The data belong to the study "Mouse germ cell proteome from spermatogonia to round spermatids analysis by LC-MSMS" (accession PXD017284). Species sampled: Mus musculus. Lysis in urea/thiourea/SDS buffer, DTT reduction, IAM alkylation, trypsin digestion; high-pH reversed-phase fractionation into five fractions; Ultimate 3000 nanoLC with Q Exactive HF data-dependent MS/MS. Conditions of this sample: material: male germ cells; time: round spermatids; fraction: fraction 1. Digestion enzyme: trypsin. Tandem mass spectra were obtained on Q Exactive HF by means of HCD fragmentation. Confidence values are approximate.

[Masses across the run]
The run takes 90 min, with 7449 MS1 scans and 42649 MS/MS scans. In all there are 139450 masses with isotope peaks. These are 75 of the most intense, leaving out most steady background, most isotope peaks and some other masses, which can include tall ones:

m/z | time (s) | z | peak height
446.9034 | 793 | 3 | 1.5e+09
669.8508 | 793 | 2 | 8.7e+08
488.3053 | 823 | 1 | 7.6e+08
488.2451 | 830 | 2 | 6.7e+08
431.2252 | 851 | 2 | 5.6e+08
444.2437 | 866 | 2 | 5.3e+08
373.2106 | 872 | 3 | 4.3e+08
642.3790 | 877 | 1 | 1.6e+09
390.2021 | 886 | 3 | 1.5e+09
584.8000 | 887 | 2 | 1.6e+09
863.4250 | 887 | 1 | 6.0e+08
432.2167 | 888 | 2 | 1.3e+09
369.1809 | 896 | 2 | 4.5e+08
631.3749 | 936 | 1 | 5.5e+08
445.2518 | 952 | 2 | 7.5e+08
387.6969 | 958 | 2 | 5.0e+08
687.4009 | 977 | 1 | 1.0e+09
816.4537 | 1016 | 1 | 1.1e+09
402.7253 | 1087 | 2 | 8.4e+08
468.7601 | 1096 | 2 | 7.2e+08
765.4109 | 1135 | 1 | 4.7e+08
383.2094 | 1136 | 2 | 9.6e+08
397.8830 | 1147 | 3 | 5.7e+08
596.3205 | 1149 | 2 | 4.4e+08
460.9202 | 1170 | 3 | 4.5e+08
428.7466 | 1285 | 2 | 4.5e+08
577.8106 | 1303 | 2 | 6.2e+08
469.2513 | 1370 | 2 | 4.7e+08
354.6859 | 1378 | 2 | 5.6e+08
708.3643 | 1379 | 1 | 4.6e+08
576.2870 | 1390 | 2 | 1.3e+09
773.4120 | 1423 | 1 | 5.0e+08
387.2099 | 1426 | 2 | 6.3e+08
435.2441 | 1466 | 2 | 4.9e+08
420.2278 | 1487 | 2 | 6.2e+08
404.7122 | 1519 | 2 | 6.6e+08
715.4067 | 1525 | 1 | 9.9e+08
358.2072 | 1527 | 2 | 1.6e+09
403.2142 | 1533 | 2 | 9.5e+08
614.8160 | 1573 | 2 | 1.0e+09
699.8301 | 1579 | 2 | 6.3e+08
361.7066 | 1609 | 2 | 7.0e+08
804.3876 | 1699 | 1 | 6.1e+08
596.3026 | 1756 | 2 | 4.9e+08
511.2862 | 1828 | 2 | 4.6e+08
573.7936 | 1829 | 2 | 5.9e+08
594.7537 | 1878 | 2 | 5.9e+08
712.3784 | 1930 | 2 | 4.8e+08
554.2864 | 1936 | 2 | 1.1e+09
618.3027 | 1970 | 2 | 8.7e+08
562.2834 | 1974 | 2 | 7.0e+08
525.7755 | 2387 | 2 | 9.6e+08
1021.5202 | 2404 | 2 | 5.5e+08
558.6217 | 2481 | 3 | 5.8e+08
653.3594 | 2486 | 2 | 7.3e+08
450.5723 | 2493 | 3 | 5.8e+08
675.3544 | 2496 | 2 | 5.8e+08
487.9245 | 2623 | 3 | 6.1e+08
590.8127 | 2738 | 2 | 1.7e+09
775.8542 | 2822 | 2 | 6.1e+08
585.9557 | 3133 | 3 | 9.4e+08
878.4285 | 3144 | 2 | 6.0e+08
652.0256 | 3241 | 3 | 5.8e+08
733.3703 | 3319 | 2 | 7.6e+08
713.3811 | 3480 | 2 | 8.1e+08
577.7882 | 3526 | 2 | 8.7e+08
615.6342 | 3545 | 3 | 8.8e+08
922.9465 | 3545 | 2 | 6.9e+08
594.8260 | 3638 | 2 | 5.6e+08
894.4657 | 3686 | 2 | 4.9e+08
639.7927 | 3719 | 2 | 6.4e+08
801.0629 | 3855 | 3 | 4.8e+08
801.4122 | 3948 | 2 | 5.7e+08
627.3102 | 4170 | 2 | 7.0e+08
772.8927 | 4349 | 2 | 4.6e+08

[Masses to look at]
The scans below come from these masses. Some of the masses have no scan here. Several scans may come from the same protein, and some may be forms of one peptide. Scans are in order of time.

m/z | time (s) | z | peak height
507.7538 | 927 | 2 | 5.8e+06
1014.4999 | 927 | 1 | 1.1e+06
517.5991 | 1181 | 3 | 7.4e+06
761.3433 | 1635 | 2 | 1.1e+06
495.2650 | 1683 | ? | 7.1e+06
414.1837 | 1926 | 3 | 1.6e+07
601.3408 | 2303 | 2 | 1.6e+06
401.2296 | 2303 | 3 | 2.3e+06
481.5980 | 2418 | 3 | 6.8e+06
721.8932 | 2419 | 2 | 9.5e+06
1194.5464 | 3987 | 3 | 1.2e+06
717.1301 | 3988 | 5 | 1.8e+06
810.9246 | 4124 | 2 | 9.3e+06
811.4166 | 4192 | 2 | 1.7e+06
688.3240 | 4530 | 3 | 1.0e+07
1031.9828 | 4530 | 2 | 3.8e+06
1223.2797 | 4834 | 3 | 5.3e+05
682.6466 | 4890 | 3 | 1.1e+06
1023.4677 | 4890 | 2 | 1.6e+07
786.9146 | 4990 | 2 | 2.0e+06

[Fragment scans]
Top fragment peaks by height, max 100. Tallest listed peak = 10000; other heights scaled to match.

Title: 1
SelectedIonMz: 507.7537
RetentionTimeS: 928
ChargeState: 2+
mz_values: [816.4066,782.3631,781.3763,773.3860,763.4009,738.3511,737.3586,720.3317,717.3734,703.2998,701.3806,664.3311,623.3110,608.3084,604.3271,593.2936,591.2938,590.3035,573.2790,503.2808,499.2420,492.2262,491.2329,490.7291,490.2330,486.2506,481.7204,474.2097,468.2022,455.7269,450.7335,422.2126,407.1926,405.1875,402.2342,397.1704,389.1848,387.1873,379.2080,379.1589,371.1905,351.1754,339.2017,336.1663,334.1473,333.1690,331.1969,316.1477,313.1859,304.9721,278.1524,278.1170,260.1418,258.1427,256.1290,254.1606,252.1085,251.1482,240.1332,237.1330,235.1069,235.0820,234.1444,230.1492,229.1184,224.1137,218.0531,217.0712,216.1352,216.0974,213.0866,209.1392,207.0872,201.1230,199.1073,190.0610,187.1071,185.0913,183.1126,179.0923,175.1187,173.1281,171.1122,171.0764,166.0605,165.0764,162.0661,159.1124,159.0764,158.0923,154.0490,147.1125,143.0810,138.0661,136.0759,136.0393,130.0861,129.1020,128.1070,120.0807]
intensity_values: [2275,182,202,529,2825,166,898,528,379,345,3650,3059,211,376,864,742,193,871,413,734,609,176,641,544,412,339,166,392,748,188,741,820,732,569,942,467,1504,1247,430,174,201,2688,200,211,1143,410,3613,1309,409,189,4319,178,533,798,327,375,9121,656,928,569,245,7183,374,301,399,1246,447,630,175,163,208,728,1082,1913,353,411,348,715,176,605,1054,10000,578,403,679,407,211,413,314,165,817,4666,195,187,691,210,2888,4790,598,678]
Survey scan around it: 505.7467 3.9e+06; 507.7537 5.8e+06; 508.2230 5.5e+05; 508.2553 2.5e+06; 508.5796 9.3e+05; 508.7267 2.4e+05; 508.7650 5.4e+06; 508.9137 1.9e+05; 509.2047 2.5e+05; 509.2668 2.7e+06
Fragment annotation:
147.1125	y1
278.1524	y2
407.1926	y3
593.2936	y5
664.3311	y6
763.4009	y7
450.7335	y8 2+
252.1085	b2
351.1754	b3
422.2126	b4
608.3084	b6
737.3586	b7
129.1020	y1-H2O
130.0861	y1-NH3
260.1418	y2-H2O
389.1848	y3-H2O
235.0820	b2-NH3
333.1690	b3-H2O
334.1473	b3-NH3
405.1875	b4-NH3
491.2329	b5-H2O
590.3035	b6-H2O
591.2938	b6-NH3
720.3317	b7-NH3
224.1137	a2
499.2420	p-NH3 2+
159.0764	int. AS
159.1124	int. SV-CO
171.1122	int. VA
187.1071	int. SV
201.1230	int. VE-CO
209.1392	int. HV-CO
229.1184	int. VE
237.1330	int. HV
240.1332	int. VAS-H2O
258.1427	int. VAS
316.1477	int. SVE
387.1873	int. ASVE
Rank 1: NHVASVEMK
Reliability: 99%

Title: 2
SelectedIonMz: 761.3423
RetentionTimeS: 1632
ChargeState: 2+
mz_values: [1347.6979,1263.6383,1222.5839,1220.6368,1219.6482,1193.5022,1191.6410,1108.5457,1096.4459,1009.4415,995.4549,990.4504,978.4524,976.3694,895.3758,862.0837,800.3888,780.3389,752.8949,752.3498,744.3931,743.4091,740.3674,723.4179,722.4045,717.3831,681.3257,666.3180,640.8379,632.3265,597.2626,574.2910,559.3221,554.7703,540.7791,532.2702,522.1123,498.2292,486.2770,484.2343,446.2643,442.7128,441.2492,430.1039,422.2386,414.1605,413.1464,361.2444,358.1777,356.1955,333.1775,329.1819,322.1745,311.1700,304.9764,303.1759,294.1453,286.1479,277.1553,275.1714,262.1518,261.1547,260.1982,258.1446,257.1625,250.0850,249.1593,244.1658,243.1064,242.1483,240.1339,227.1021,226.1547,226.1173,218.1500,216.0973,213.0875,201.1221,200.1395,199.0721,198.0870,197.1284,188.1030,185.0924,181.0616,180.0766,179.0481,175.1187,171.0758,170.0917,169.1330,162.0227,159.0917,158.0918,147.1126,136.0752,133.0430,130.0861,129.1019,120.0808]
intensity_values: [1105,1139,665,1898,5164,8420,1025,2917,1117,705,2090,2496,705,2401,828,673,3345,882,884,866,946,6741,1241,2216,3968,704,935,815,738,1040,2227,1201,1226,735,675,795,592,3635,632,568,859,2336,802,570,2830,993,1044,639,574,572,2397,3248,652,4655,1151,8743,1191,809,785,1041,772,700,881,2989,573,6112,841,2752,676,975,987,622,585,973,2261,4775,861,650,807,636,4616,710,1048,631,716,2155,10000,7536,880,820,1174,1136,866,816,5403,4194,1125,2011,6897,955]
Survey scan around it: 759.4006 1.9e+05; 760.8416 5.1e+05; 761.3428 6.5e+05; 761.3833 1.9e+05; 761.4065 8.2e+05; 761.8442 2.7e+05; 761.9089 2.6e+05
Fragment annotation:
147.1126	y1
218.1500	y2
333.1775	y3
446.2643	y4
895.3758	y8
1009.4415	y9
1096.4459	y10
1193.5022	y11
597.2626	y11 2+
216.0973	b2
329.1819	b3
129.1019	y1-H2O
130.0861	y1-NH3
200.1395	y2-H2O
201.1221	y2-NH3
198.0870	b2-H2O
199.0721	b2-NH3
311.1700	b3-H2O
188.1030	a2
752.3498	p-H2O 2+
414.1605	int. PSND
133.0430	imm(C(cam))
Rank 1: QSIPSNDC(cam)SSLDAK
Reliability: 99%

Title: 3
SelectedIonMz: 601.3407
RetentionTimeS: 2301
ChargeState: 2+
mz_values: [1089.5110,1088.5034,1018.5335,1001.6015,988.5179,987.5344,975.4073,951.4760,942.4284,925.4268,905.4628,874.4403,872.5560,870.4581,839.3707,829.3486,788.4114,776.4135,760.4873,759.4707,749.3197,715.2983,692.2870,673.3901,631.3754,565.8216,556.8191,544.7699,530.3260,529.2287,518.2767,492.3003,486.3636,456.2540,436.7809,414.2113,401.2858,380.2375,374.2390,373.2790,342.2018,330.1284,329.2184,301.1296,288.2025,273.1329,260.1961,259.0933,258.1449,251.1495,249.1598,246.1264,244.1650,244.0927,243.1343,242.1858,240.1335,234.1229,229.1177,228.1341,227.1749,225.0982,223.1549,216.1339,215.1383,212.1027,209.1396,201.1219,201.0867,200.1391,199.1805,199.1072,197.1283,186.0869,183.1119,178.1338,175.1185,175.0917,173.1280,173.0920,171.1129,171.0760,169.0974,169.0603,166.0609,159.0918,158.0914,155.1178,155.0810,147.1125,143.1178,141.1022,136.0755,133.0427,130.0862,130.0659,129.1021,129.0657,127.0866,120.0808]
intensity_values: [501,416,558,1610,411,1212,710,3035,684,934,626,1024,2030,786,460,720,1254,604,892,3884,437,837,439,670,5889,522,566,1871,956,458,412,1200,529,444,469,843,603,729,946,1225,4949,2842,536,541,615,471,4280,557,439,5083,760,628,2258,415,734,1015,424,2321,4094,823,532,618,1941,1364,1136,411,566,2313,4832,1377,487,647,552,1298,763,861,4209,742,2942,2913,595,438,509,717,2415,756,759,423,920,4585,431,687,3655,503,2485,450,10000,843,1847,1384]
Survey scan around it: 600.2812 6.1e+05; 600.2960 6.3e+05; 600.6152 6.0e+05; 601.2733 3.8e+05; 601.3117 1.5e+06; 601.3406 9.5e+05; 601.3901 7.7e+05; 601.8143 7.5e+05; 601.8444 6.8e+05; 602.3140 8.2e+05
Fragment annotation:
175.1185	y1
288.2025	y2
401.2858	y3
530.3260	y4
631.3754	y5
759.4707	y6
380.2375	y6 2+
872.5560	y7
436.7809	y7 2+
1001.6015	y8
565.8216	y9 2+
201.0867	b2
330.1284	b3
158.0914	y1-NH3
492.3003	y8-H2O 2+
556.8191	y9-H2O 2+
173.0920	a2
Rank 1: AEELKTELLR
Reliability: 99%

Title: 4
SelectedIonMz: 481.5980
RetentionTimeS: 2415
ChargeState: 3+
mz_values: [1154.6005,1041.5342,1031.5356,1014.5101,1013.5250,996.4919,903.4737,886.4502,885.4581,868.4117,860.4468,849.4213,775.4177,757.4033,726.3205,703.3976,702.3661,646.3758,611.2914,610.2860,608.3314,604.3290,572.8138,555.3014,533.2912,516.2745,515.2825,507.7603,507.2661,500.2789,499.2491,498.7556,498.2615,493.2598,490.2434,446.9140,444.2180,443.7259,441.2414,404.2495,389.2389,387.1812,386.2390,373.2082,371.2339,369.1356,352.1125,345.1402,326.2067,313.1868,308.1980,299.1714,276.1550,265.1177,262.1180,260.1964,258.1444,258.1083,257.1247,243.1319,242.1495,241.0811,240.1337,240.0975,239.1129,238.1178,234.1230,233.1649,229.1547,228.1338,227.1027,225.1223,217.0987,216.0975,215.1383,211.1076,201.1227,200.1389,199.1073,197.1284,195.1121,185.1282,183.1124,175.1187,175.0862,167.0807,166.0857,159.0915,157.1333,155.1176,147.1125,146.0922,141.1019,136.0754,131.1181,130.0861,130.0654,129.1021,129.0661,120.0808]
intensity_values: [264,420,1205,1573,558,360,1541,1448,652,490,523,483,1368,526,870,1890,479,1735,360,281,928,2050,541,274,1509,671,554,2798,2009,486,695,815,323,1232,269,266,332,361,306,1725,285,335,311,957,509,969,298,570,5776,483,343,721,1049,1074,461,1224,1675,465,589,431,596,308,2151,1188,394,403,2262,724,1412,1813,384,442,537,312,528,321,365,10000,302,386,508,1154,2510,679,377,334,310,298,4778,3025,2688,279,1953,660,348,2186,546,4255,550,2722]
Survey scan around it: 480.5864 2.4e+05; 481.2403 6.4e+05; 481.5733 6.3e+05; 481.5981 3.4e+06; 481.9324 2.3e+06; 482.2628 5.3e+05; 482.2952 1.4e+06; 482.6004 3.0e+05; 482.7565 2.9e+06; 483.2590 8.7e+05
Fragment annotation:
147.1125	y1
276.1550	y2
404.2495	y3
533.2912	y4
646.3758	y5
775.4177	y6
903.4737	y7
1031.5356	y8
516.2745	y8 2+
572.8138	y9 2+
608.3314	y10 2+
228.1338	b2
299.1714	b3
129.1021	y1-H2O
130.0861	y1-NH3
258.1444	y2-H2O
386.2390	y3-H2O
515.2825	y4-H2O
757.4033	y6-H2O
885.4581	y7-H2O
886.4502	y7-NH3
443.7259	y7-NH3 2+
1013.5250	y8-H2O
1014.5101	y8-NH3
507.2661	y8-H2O 2+
507.7603	y8-NH3 2+
211.1076	b2-NH3
200.1389	a2
313.1868	int. AIQ
441.2414	int. AIQQ
499.2491	int. IQQE
Rank 1: NIAIQQELEKEK
Reliability: 99%

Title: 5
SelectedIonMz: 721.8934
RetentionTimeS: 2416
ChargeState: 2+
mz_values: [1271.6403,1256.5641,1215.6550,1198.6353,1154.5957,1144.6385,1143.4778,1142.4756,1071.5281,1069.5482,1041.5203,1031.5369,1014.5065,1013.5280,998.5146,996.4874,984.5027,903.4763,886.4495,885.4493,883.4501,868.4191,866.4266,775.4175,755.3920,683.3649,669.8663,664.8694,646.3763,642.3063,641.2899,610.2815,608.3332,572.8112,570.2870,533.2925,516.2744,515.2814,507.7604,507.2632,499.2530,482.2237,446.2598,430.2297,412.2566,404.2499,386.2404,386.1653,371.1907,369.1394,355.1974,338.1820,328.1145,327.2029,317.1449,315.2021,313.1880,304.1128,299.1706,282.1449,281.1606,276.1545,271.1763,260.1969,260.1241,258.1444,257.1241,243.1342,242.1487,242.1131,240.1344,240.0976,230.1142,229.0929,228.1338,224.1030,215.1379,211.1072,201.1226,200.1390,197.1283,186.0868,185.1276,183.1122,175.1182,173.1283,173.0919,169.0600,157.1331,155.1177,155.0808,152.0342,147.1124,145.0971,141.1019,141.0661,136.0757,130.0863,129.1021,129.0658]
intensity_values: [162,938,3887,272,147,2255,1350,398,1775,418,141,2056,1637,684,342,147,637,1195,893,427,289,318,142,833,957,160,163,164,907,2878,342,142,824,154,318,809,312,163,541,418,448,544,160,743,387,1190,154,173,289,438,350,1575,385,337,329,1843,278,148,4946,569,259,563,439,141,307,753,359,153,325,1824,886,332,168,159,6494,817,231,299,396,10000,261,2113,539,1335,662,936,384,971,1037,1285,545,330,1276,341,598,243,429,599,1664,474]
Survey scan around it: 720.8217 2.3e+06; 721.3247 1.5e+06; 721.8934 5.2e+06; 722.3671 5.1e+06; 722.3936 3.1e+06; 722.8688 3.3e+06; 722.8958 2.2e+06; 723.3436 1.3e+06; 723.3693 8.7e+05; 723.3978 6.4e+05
Same neutral mass as scan 4, at another charge and at about the same time. Shared peaks include that scan's y4, y5, y6, y7, y8, y8 2+, y9 2+ and y10 2+.
Fragment annotation:
147.1124	y1
276.1545	y2
404.2499	y3
533.2925	y4
646.3763	y5
775.4175	y6
903.4763	y7
1031.5369	y8
516.2744	y8 2+
572.8112	y9 2+
1215.6550	y10
608.3332	y10 2+
664.8694	y11 2+
228.1338	b2
299.1706	b3
412.2566	b4
129.1021	y1-H2O
130.0863	y1-NH3
258.1444	y2-H2O
386.2404	y3-H2O
515.2814	y4-H2O
886.4495	y7-NH3
1013.5280	y8-H2O
1014.5065	y8-NH3
507.2632	y8-H2O 2+
507.7604	y8-NH3 2+
1198.6353	y10-NH3
211.1072	b2-NH3
281.1606	b3-H2O
282.1449	b3-NH3
200.1390	a2
271.1763	a3
157.1331	int. IA-CO
185.1276	int. IA
215.1379	int. EL-CO
242.1487	int. IQ
243.1342	int. EL
257.1241	int. QQ
313.1880	int. AIQ
371.1907	int. QEL
386.1653	int. QQE
499.2530	int. IQQE
Rank 1: NIAIQQELEKEK
Reliability: 99%

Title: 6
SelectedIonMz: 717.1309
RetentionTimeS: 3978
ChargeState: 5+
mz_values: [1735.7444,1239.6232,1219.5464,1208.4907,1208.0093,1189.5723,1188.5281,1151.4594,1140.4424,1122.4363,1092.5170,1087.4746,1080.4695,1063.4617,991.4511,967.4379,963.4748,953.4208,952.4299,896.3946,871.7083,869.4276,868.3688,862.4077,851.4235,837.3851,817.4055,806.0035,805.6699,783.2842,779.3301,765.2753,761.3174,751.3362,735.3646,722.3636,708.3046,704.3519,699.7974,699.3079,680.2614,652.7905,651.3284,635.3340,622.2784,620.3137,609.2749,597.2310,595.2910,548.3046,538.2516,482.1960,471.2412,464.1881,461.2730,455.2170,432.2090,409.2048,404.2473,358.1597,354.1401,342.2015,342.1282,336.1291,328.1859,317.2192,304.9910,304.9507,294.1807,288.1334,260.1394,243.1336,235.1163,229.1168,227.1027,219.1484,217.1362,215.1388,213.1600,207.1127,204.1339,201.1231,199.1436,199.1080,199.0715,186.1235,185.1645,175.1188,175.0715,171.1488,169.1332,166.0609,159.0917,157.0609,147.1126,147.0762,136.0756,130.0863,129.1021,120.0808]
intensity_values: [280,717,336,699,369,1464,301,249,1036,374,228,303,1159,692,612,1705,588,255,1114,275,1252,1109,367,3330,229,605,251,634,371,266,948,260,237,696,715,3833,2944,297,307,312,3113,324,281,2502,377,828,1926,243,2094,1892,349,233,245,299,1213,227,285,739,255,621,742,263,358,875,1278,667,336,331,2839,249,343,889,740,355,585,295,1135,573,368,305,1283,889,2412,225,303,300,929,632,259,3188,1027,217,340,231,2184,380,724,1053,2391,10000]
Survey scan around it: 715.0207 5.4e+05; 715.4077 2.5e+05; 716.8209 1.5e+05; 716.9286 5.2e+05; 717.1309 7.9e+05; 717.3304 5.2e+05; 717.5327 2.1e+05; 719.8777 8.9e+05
Fragment annotation:
147.1126	y1
204.1339	y2
317.2192	y3
404.2473	y4
461.2730	y5
548.3046	y6
635.3340	y7
722.3636	y8
869.4276	y9
199.1436	b2
967.4379	b16 2+
871.7083	b23 3+
129.1021	y1-H2O
130.0863	y1-NH3
186.1235	y2-H2O
704.3519	y8-H2O
851.4235	y9-H2O
471.2412	b8-NH3 2+
171.1488	a2
342.2015	int. VIE
120.0808	imm(F)
Rank 1: VVIEEEMKEEMKEDVDPHSGADDVFSSSGSLGK isolated at M+1
Reliability: 90%

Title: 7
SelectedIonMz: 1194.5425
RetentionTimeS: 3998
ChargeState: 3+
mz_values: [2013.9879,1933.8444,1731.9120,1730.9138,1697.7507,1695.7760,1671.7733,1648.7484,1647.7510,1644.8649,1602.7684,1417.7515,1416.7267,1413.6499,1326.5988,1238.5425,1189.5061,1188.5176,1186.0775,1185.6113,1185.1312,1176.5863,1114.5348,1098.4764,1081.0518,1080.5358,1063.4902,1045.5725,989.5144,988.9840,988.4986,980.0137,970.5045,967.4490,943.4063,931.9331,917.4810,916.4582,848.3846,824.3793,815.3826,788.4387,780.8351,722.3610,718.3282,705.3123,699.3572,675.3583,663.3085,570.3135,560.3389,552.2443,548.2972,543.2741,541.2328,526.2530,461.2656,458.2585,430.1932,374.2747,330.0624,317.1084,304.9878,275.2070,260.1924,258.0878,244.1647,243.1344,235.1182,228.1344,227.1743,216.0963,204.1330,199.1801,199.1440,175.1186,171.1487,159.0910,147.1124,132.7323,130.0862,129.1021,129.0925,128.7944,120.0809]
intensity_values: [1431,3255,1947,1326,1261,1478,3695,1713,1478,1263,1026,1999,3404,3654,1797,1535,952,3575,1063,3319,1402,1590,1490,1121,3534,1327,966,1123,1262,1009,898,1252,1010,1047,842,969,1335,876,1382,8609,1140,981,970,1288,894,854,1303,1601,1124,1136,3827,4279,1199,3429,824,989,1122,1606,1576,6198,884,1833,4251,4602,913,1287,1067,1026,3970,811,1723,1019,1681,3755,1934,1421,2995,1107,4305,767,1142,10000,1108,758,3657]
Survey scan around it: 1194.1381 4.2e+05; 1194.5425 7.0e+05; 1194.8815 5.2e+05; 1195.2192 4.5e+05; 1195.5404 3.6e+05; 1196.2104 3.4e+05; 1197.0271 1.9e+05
Fragment annotation:
147.1124	y1
204.1330	y2
461.2656	y5
548.2972	y6
722.3610	y8
1326.5988	y14
1413.6499	y15
1647.7510	y17
824.3793	y17 2+
199.1440	b2
570.3135	b5
699.3572	b6
1933.8444	b16
967.4490	b16 2+
129.1021	y1-H2O
130.0862	y1-NH3
815.3826	y17-H2O 2+
1238.5425	y24-H2O 2+
171.1487	a2
1188.5176	p-NH3 3+
216.0963	int. SGA
120.0809	imm(F)
1648.7484	y17 13C
Rank 1: VVIEEEMKEEMKEDVDPHSGADDVFSSSGSLGK isolated at M+1
Reliability: 90%

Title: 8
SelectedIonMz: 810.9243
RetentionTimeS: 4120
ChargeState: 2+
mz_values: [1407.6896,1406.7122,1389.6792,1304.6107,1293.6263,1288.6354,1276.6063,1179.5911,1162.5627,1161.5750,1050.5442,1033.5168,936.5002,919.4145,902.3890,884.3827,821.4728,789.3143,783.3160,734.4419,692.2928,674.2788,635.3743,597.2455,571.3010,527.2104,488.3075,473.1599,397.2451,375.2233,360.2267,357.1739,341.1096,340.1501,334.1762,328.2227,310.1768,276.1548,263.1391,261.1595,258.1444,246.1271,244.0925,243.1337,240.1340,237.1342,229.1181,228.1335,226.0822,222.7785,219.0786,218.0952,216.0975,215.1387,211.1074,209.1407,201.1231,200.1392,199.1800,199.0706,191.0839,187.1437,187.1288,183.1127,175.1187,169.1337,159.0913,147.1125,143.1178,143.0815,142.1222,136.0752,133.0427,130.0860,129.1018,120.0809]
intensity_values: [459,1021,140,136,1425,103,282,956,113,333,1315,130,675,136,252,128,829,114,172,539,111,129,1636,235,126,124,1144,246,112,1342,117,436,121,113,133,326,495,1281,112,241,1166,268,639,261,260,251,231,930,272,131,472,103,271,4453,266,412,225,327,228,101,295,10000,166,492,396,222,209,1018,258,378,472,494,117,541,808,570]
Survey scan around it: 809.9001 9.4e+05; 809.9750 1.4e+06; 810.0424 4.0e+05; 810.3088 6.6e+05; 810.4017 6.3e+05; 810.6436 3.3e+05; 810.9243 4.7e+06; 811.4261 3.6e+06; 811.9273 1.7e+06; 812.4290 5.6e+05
Fragment annotation:
147.1125	y1
276.1548	y2
375.2233	y3
488.3075	y4
635.3743	y5
734.4419	y6
821.4728	y7
936.5002	y8
1050.5442	y9
1179.5911	y10
1293.6263	y11
1406.7122	y12
215.1387	b2
328.2227	b3
129.1018	y1-H2O
130.0860	y1-NH3
258.1444	y2-H2O
1033.5168	y9-NH3
1161.5750	y10-H2O
1162.5627	y10-NH3
1276.6063	y11-NH3
1389.6792	y12-NH3
187.1437	a2
200.1392	int. LN-CO
201.1231	int. VE-CO
211.1074	int. VE-H2O
216.0975	int. NE-CO
226.0822	int. NE-H2O
228.1335	int. LN
229.1181	int. VE
244.0925	int. NE
261.1595	int. FL
334.1762	int. SVF
357.1739	int. LNE
360.2267	int. VFL
473.1599	int. NEND
120.0809	imm(F)
Rank 1: TILNENDSVFLVEK
Reliability: 99%

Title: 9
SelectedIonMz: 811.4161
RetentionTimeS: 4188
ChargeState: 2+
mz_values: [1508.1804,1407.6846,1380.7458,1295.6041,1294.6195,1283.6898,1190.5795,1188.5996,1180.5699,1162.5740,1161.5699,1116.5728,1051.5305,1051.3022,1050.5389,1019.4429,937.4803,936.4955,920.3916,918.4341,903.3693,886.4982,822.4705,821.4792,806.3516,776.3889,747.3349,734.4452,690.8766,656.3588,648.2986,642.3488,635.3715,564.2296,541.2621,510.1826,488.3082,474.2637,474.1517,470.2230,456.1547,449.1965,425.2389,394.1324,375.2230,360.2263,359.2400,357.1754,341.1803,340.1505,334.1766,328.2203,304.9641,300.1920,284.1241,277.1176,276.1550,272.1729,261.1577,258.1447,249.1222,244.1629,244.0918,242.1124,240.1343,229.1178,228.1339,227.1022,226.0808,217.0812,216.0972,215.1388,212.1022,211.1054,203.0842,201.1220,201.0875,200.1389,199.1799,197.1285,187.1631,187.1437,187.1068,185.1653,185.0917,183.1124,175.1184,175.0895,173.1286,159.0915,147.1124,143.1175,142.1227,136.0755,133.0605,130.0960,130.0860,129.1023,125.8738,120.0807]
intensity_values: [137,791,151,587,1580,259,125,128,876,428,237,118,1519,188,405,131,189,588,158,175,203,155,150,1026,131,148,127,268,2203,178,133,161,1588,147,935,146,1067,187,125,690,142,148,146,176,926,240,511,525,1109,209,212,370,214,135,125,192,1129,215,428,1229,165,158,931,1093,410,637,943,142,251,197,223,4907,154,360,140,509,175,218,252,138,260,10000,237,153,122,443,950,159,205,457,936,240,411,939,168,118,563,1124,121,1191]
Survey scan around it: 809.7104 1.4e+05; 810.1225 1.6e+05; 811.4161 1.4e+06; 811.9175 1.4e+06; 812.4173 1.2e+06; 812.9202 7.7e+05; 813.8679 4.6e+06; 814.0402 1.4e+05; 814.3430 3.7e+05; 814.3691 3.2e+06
Against scan 8, this peptide measures about 0.98 Da heavier. Shared peaks include that scan's y1, y2, y3, y4, y5, y6, y7 and y8. Moved by the same mass: that scan's y9 to 1051.5305, y10 to 1180.5699, y11 to 1294.6195, y12 to 1407.6846.
Fragment annotation:
147.1124	y1
276.1550	y2
375.2230	y3
488.3082	y4
635.3715	y5
734.4452	y6
821.4792	y7
936.4955	y8
1051.5305	y9
1180.5699	y10
1294.6195	y11
1407.6846	y12
215.1388	b2
328.2203	b3
129.1023	y1-H2O
130.0860	y1-NH3
258.1447	y2-H2O
1162.5740	y10-H2O
197.1285	b2-H2O
425.2389	b4-NH3
187.1437	a2
187.1068	int. SV
200.1389	int. LN-CO
201.1220	int. VE-CO
211.1054	int. VE-H2O
216.0972	int. NE-CO
226.0808	int. NE-H2O
228.1339	int. LN
229.1178	int. VE
244.0918	int. NE
261.1577	int. FL
334.1766	int. SVF
357.1754	int. LNE
360.2263	int. VFL
120.0807	imm(F)
Rank 1: TILNEN(deam)DSVFLVEK
Reliability: 95%

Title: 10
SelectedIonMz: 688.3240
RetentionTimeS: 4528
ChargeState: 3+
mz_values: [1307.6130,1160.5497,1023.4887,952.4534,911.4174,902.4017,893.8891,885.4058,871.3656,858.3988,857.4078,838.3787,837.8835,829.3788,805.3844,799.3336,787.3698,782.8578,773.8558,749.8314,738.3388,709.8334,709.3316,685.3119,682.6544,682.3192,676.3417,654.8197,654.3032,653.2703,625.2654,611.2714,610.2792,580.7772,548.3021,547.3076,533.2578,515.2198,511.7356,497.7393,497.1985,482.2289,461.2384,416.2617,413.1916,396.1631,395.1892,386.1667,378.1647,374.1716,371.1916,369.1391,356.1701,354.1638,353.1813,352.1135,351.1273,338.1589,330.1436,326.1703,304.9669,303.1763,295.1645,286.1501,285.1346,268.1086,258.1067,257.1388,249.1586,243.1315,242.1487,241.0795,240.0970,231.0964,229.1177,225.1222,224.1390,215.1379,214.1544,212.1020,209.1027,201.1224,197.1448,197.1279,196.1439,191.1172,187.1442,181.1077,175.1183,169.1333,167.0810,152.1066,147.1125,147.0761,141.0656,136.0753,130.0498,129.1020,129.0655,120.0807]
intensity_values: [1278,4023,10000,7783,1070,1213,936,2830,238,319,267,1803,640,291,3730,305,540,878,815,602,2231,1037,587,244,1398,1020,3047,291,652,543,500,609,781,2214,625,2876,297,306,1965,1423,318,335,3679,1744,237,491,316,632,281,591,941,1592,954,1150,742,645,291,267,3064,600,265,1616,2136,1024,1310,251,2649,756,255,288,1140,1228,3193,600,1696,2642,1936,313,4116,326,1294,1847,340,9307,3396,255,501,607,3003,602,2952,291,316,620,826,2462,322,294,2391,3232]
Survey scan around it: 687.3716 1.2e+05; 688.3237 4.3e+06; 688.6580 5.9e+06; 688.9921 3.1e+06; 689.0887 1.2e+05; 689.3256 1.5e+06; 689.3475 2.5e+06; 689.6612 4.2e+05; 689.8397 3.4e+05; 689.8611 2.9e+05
Fragment annotation:
175.1183	y1
303.1763	y2
416.2617	y3
676.3417	y5
805.3844	y6
952.4534	y7
1023.4887	y8
1160.5497	y9
580.7772	y9 2+
1307.6130	y10
782.8578	y12 2+
911.4174	y14 2+
242.1487	b2
371.1916	b3
286.1501	y2-NH3
787.3698	y6-H2O
709.3316	y11-H2O 2+
709.8334	y11-NH3 2+
773.8558	y12-H2O 2+
837.8835	y13-H2O 2+
838.3787	y13-NH3 2+
902.4017	y14-H2O 2+
224.1390	b2-H2O
225.1222	b2-NH3
353.1813	b3-H2O
354.1638	b3-NH3
610.2792	b5-H2O
611.2714	b5-NH3
738.3388	b6-H2O
885.4058	b7-H2O
511.7356	b8-H2O 2+
685.3119	b11-H2O 2+
749.8314	b12-H2O 2+
214.1544	a2
682.3192	p-H2O 3+
682.6544	p-NH3 3+
181.1077	int. HA-CO
209.1027	int. HA
215.1379	int. LE-CO
240.0970	int. EQ-H2O
243.1315	int. LE
257.1388	int. FH-CO
258.1067	int. EQ
285.1346	int. FH
356.1701	int. FHA
374.1716	int. EMI
386.1667	int. QEQ
413.1916	int. QFH
120.0807	imm(F)
Rank 1: QLEQEQFHAFEEMIQR
Reliability: 99%

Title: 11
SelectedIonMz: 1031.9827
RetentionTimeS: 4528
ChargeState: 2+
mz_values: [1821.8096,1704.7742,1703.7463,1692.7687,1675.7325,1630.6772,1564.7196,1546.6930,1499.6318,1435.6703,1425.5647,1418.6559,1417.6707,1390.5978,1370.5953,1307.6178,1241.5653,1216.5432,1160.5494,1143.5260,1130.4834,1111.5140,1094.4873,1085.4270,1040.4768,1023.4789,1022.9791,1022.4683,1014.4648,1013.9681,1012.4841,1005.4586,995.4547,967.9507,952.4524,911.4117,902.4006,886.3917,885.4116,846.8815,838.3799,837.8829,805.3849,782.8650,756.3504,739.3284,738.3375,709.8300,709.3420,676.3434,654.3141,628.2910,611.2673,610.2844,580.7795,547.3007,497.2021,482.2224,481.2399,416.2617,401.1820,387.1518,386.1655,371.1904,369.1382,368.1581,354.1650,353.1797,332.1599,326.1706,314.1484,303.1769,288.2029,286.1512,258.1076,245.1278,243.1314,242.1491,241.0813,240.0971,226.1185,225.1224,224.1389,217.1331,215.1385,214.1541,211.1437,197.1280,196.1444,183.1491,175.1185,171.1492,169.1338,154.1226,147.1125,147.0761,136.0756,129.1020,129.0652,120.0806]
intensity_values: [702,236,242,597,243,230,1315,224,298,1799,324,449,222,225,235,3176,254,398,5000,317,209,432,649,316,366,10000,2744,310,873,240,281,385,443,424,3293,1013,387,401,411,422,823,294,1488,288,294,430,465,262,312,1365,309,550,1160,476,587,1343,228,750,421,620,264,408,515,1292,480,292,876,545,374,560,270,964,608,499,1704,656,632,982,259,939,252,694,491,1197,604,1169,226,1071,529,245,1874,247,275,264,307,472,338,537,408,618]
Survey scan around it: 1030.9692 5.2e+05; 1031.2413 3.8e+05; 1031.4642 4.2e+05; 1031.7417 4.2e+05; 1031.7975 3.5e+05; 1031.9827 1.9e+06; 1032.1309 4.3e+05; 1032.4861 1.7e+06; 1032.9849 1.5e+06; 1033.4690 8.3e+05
Same neutral mass as scan 10, in a different charge state and at about the same time. Shared peaks include that scan's y5, y6, y7, y9, y9 2+, y10, y12 2+ and y14 2+.
Fragment annotation:
175.1185	y1
303.1769	y2
416.2617	y3
547.3007	y4
676.3434	y5
805.3849	y6
952.4524	y7
1160.5494	y9
580.7795	y9 2+
1307.6178	y10
654.3141	y10 2+
1435.6703	y11
1564.7196	y12
782.8650	y12 2+
1692.7687	y13
1821.8096	y14
911.4117	y14 2+
967.9507	y15 2+
242.1491	b2
371.1904	b3
628.2910	b5
756.3504	b6
1040.4768	b8
1111.5140	b9
286.1512	y2-NH3
1143.5260	y9-NH3
1417.6707	y11-H2O
1418.6559	y11-NH3
709.3420	y11-H2O 2+
709.8300	y11-NH3 2+
1546.6930	y12-H2O
837.8829	y13-H2O 2+
838.3799	y13-NH3 2+
902.4006	y14-H2O 2+
224.1389	b2-H2O
225.1224	b2-NH3
353.1797	b3-H2O
354.1650	b3-NH3
481.2399	b4-H2O
482.2224	b4-NH3
610.2844	b5-H2O
611.2673	b5-NH3
738.3375	b6-H2O
739.3284	b6-NH3
885.4116	b7-H2O
886.3917	b7-NH3
1022.4683	b8-H2O
1094.4873	b9-NH3
1241.5653	b10-NH3
1370.5953	b11-NH3
1499.6318	b12-NH3
1630.6772	b13-NH3
214.1541	a2
1012.4841	a8
1022.9791	p-H2O 2+
215.1385	int. LE-CO
240.0971	int. EQ-H2O
243.1314	int. LE
258.1076	int. EQ
368.1581	int. QEQ-H2O
369.1382	int. EQE-H2O
386.1655	int. QEQ
387.1518	int. EQE
120.0806	imm(F)
Rank 1: QLEQEQFHAFEEMIQR
Reliability: 99%

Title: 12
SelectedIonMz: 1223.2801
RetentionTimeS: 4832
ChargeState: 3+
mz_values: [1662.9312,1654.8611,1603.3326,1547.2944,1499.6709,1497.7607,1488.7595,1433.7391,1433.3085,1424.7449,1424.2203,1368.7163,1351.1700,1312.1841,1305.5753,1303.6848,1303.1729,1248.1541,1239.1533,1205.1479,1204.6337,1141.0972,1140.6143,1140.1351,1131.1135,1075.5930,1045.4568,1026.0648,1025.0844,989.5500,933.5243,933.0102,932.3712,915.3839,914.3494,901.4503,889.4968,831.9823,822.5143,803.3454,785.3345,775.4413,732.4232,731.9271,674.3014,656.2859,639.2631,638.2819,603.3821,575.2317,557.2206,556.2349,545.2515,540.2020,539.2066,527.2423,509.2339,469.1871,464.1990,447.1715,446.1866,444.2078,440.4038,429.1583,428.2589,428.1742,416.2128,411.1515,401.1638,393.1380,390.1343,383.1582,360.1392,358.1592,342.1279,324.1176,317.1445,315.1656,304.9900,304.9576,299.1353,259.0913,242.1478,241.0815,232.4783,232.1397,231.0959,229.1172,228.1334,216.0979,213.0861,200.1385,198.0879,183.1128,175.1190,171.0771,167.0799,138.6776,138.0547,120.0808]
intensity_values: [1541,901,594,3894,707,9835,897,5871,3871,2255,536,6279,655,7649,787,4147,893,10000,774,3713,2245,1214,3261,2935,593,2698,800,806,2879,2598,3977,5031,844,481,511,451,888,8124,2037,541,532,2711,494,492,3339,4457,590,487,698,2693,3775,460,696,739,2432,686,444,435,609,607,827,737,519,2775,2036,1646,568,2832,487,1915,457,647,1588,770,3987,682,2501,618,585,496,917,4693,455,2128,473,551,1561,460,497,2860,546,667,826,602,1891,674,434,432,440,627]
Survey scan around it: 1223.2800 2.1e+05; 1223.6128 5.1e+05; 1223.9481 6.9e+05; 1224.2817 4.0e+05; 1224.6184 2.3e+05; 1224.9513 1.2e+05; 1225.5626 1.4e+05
Fragment annotation:
175.1190	y1
232.1397	y2
428.2589	y4
822.5143	y8
603.3821	y11 2+
731.9271	y14 2+
775.4413	y15 2+
831.9823	y16 2+
889.4968	y17 2+
933.0102	y18 2+
989.5500	y19 2+
1025.0844	y20 2+
1075.5930	y21 2+
1140.1351	y22 2+
1204.6337	y23 2+
1248.1541	y24 2+
1312.1841	y25 2+
1368.7163	y26 2+
1497.7607	y28 2+
1547.2944	y29 2+
1654.8611	y31 2+
259.0913	b2
360.1392	b3
447.1715	b4
575.2317	b5
674.3014	b6
803.3454	b7
932.3712	b8
1045.4568	b9
1131.1135	y22-H2O 2+
1239.1533	y24-H2O 2+
1303.1729	y25-H2O 2+
1303.6848	y25-NH3 2+
1424.2203	y27-H2O 2+
1424.7449	y27-NH3 2+
1488.7595	y28-H2O 2+
241.0815	b2-H2O
342.1279	b3-H2O
429.1583	b4-H2O
557.2206	b5-H2O
656.2859	b6-H2O
785.3345	b7-H2O
231.0959	a2
198.0879	int. SQ-H2O
200.1385	int. QV-CO
216.0979	int. SQ
228.1334	int. QV
229.1172	int. VE
242.1478	int. LQ
299.1353	int. TSQ-H2O
315.1656	int. SQV
317.1445	int. TSQ
358.1592	int. VEE
416.2128	int. TSQV
444.2078	int. SQVE
446.1866	int. ETSQ
732.4232	y14 2+ 13C
Rank 1: EETSQVEELQSEETAISDLSAGENIRPLALPVGR
Reliability: 99%

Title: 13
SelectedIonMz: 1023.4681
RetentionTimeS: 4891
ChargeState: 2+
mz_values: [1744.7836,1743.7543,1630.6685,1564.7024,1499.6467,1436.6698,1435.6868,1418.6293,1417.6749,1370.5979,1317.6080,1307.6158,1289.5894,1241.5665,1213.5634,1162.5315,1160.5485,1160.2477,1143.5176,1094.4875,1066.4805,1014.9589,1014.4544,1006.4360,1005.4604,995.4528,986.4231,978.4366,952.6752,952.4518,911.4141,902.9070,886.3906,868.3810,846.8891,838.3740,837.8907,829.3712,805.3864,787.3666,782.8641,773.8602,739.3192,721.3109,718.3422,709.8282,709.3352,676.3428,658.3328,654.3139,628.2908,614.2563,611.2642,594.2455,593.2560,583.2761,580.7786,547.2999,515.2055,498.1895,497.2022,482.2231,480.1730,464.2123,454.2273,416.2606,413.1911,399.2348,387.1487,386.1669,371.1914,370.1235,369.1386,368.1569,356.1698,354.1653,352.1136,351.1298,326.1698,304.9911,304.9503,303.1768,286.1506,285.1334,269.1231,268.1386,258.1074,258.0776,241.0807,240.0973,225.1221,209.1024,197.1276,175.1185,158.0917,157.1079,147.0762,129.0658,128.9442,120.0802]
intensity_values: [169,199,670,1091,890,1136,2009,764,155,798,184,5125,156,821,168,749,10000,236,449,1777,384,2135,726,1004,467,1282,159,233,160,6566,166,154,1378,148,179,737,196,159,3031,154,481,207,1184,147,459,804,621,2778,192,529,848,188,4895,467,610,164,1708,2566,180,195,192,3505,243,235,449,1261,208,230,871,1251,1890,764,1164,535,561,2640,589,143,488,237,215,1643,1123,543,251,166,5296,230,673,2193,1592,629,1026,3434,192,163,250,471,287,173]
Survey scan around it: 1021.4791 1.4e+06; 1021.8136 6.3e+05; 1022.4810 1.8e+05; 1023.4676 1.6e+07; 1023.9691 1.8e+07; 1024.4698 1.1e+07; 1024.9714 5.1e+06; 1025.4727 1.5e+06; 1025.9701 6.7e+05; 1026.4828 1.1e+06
Compared with scan 10, this peptide measures about 17.03 Da lighter. Shared peaks include scan 10's y5, y6, y7, y9, y9 2+, y10, y12 2+ and y14 2+. Shifted by that mass: that scan's b2 to 225.1221, b3 to 354.1653.
Fragment annotation:
175.1185	y1
303.1768	y2
416.2606	y3
547.2999	y4
676.3428	y5
805.3864	y6
952.4518	y7
1160.5485	y9
580.7786	y9 2+
1307.6158	y10
654.3139	y10 2+
1435.6868	y11
718.3422	y11 2+
1564.7024	y12
782.8641	y12 2+
846.8891	y13 2+
911.4141	y14 2+
225.1221	b2
354.1653	b3
482.2231	b4
611.2642	b5
739.3192	b6
886.3906	b7
1094.4875	b9
1241.5665	b10
1370.5979	b11
1499.6467	b12
1630.6685	b13
1743.7543	b14
157.1079	y1-H2O
158.0917	y1-NH3
286.1506	y2-NH3
399.2348	y3-NH3
658.3328	y5-H2O
787.3666	y6-H2O
1143.5176	y9-NH3
1417.6749	y11-H2O
709.3352	y11-H2O 2+
709.8282	y11-NH3 2+
773.8602	y12-H2O 2+
837.8907	y13-H2O 2+
838.3740	y13-NH3 2+
902.9070	y14-NH3 2+
464.2123	b4-H2O
593.2560	b5-H2O
594.2455	b5-NH3
721.3109	b6-H2O
868.3810	b7-H2O
197.1276	a2
326.1698	a3
454.2273	a4
1213.5634	a10
1014.9589	p-NH3 2+
209.1024	int. HA
240.0973	int. EQ-H2O
258.1074	int. EQ
285.1334	int. FH
356.1698	int. FHA
368.1569	int. QEQ-H2O
369.1386	int. EQE-H2O
371.1914	int. LEQ
386.1669	int. QEQ
387.1487	int. EQE
413.1911	int. QFH
515.2055	int. EQEQ
120.0802	imm(F)
Rank 1: (pyro)-QLEQEQFHAFEEMIQR
Reliability: 99%

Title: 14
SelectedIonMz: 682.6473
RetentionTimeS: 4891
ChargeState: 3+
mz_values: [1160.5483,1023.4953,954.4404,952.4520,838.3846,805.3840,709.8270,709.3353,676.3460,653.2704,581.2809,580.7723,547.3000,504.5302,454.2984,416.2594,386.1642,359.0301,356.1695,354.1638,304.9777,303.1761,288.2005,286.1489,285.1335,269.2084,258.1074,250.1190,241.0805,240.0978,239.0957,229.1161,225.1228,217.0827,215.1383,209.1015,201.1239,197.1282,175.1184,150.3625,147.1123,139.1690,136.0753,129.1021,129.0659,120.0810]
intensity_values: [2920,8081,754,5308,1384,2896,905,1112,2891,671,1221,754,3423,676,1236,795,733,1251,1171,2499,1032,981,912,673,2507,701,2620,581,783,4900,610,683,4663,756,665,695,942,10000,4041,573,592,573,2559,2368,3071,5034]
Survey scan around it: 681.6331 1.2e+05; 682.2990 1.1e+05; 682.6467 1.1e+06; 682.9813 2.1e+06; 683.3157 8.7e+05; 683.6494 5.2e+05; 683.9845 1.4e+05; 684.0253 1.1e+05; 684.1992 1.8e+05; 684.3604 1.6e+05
The same neutral mass as scan 13, in a different charge state and at about the same time. The peaks in common include that scan's y2, y3, y4, y5, y6, y7, y9 and y9 2+.
Fragment annotation:
175.1184	y1
303.1761	y2
416.2594	y3
547.3000	y4
676.3460	y5
805.3840	y6
952.4520	y7
1023.4953	y8
1160.5483	y9
580.7723	y9 2+
225.1228	b2
354.1638	b3
286.1489	y2-NH3
709.3353	y11-H2O 2+
709.8270	y11-NH3 2+
838.3846	y13-NH3 2+
197.1282	a2
209.1015	int. HA
240.0978	int. EQ-H2O
258.1074	int. EQ
285.1335	int. FH
356.1695	int. FHA
386.1642	int. QEQ
120.0810	imm(F)
Rank 1: (pyro)-QLEQEQFHAFEEMIQR
Reliability: 99%

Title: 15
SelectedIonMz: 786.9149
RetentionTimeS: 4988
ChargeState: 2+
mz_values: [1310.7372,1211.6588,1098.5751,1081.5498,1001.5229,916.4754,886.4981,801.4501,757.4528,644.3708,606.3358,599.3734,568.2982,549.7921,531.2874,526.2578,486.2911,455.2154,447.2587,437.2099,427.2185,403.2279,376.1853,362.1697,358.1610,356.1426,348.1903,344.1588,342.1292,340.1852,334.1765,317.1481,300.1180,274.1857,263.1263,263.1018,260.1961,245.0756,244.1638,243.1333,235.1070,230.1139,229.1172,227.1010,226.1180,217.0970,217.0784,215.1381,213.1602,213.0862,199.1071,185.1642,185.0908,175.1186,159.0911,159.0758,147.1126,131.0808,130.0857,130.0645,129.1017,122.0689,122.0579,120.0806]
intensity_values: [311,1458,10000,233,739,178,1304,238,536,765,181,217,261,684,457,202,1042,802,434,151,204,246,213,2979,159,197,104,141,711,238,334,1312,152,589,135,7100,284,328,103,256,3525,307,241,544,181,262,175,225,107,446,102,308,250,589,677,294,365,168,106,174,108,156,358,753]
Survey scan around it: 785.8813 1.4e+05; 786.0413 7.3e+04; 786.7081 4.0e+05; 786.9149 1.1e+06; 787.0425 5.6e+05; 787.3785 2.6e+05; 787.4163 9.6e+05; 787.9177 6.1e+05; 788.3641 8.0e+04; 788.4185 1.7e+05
Fragment annotation:
175.1186	y1
274.1857	y2
403.2279	y3
531.2874	y4
644.3708	y5
757.4528	y6
886.4981	y7
1001.5229	y8
1098.5751	y9
549.7921	y9 2+
1211.6588	y10
606.3358	y10 2+
1310.7372	y11
263.1018	b2
362.1697	b3
1081.5498	y9-NH3
344.1588	b3-H2O
235.1070	a2
334.1765	a3
185.0908	int. PD-CO
185.1642	int. VL-CO
213.0862	int. PD
213.1602	int. VL
215.1381	int. EI-CO
229.1172	int. EV
243.1333	int. EI
245.0756	int. DE
342.1292	int. PDE
358.1610	int. DEI
455.2154	int. LPDE
568.2982	int. PDEII
120.0806	imm(F)
Rank 1: N(deam)FVLPDEIIQEVR
Reliability: 98%

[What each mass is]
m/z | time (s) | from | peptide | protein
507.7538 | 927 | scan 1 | NHVASVEMK | Tpx2
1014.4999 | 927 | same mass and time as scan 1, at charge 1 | NHVASVEMK | Tpx2
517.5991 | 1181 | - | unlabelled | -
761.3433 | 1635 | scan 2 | QSIPSNDC(cam)SSLDAK | Tpx2
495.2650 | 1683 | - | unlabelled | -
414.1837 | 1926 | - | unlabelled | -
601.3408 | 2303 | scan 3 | AEELKTELLR | Stambp
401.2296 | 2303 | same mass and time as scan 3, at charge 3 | AEELKTELLR | Stambp
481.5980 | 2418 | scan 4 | NIAIQQELEKEK | Stambp
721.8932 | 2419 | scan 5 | NIAIQQELEKEK | Stambp
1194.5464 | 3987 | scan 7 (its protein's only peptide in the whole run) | VVIEEEMKEEMKEDVDPHSGADDVFSSSGSLGK isolated at M+1 | Mrgbp (rests on one peptide)
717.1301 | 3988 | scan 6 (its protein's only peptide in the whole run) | VVIEEEMKEEMKEDVDPHSGADDVFSSSGSLGK isolated at M+1 | Mrgbp (rests on one peptide)
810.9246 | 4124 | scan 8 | TILNENDSVFLVEK | Zwilch
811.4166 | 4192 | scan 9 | TILNEN(deam)DSVFLVEK | Zwilch
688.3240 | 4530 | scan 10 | QLEQEQFHAFEEMIQR | Stambp
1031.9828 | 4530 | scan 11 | QLEQEQFHAFEEMIQR | Stambp
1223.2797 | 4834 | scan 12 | EETSQVEELQSEETAISDLSAGENIRPLALPVGR | Zwilch
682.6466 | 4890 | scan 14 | (pyro)-QLEQEQFHAFEEMIQR | Stambp
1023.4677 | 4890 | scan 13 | (pyro)-QLEQEQFHAFEEMIQR | Stambp
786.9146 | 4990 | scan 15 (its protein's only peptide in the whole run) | N(deam)FVLPDEIIQEVR | Mrgbp (rests on one peptide)

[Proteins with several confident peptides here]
- Scans 1 and 2: 2 peptides of Targeting protein for Xklp2 (Tpx2, A2APB8). These scans cover residues 93-106 and 136-144 of its 745 residues.
- Scans 3, 4, 5, 10, 11, 13 and 14: 3 peptides of STAM-binding protein (Stambp, Q9CQ26). These scans cover residues 103-112, 135-146 and 156-171 of its 424 residues.
- Scans 6, 7 and 15: 2 peptides of MRG/MORF4L-binding protein (Mrgbp, Q9DAT2). These scans cover residues 104-116 and 120-152 of its 204 residues.
- Scans 8, 9 and 12: 2 peptides of Protein zwilch homolog (Zwilch, Q8R060). These scans cover residues 53-66 and 72-105 of its 589 residues.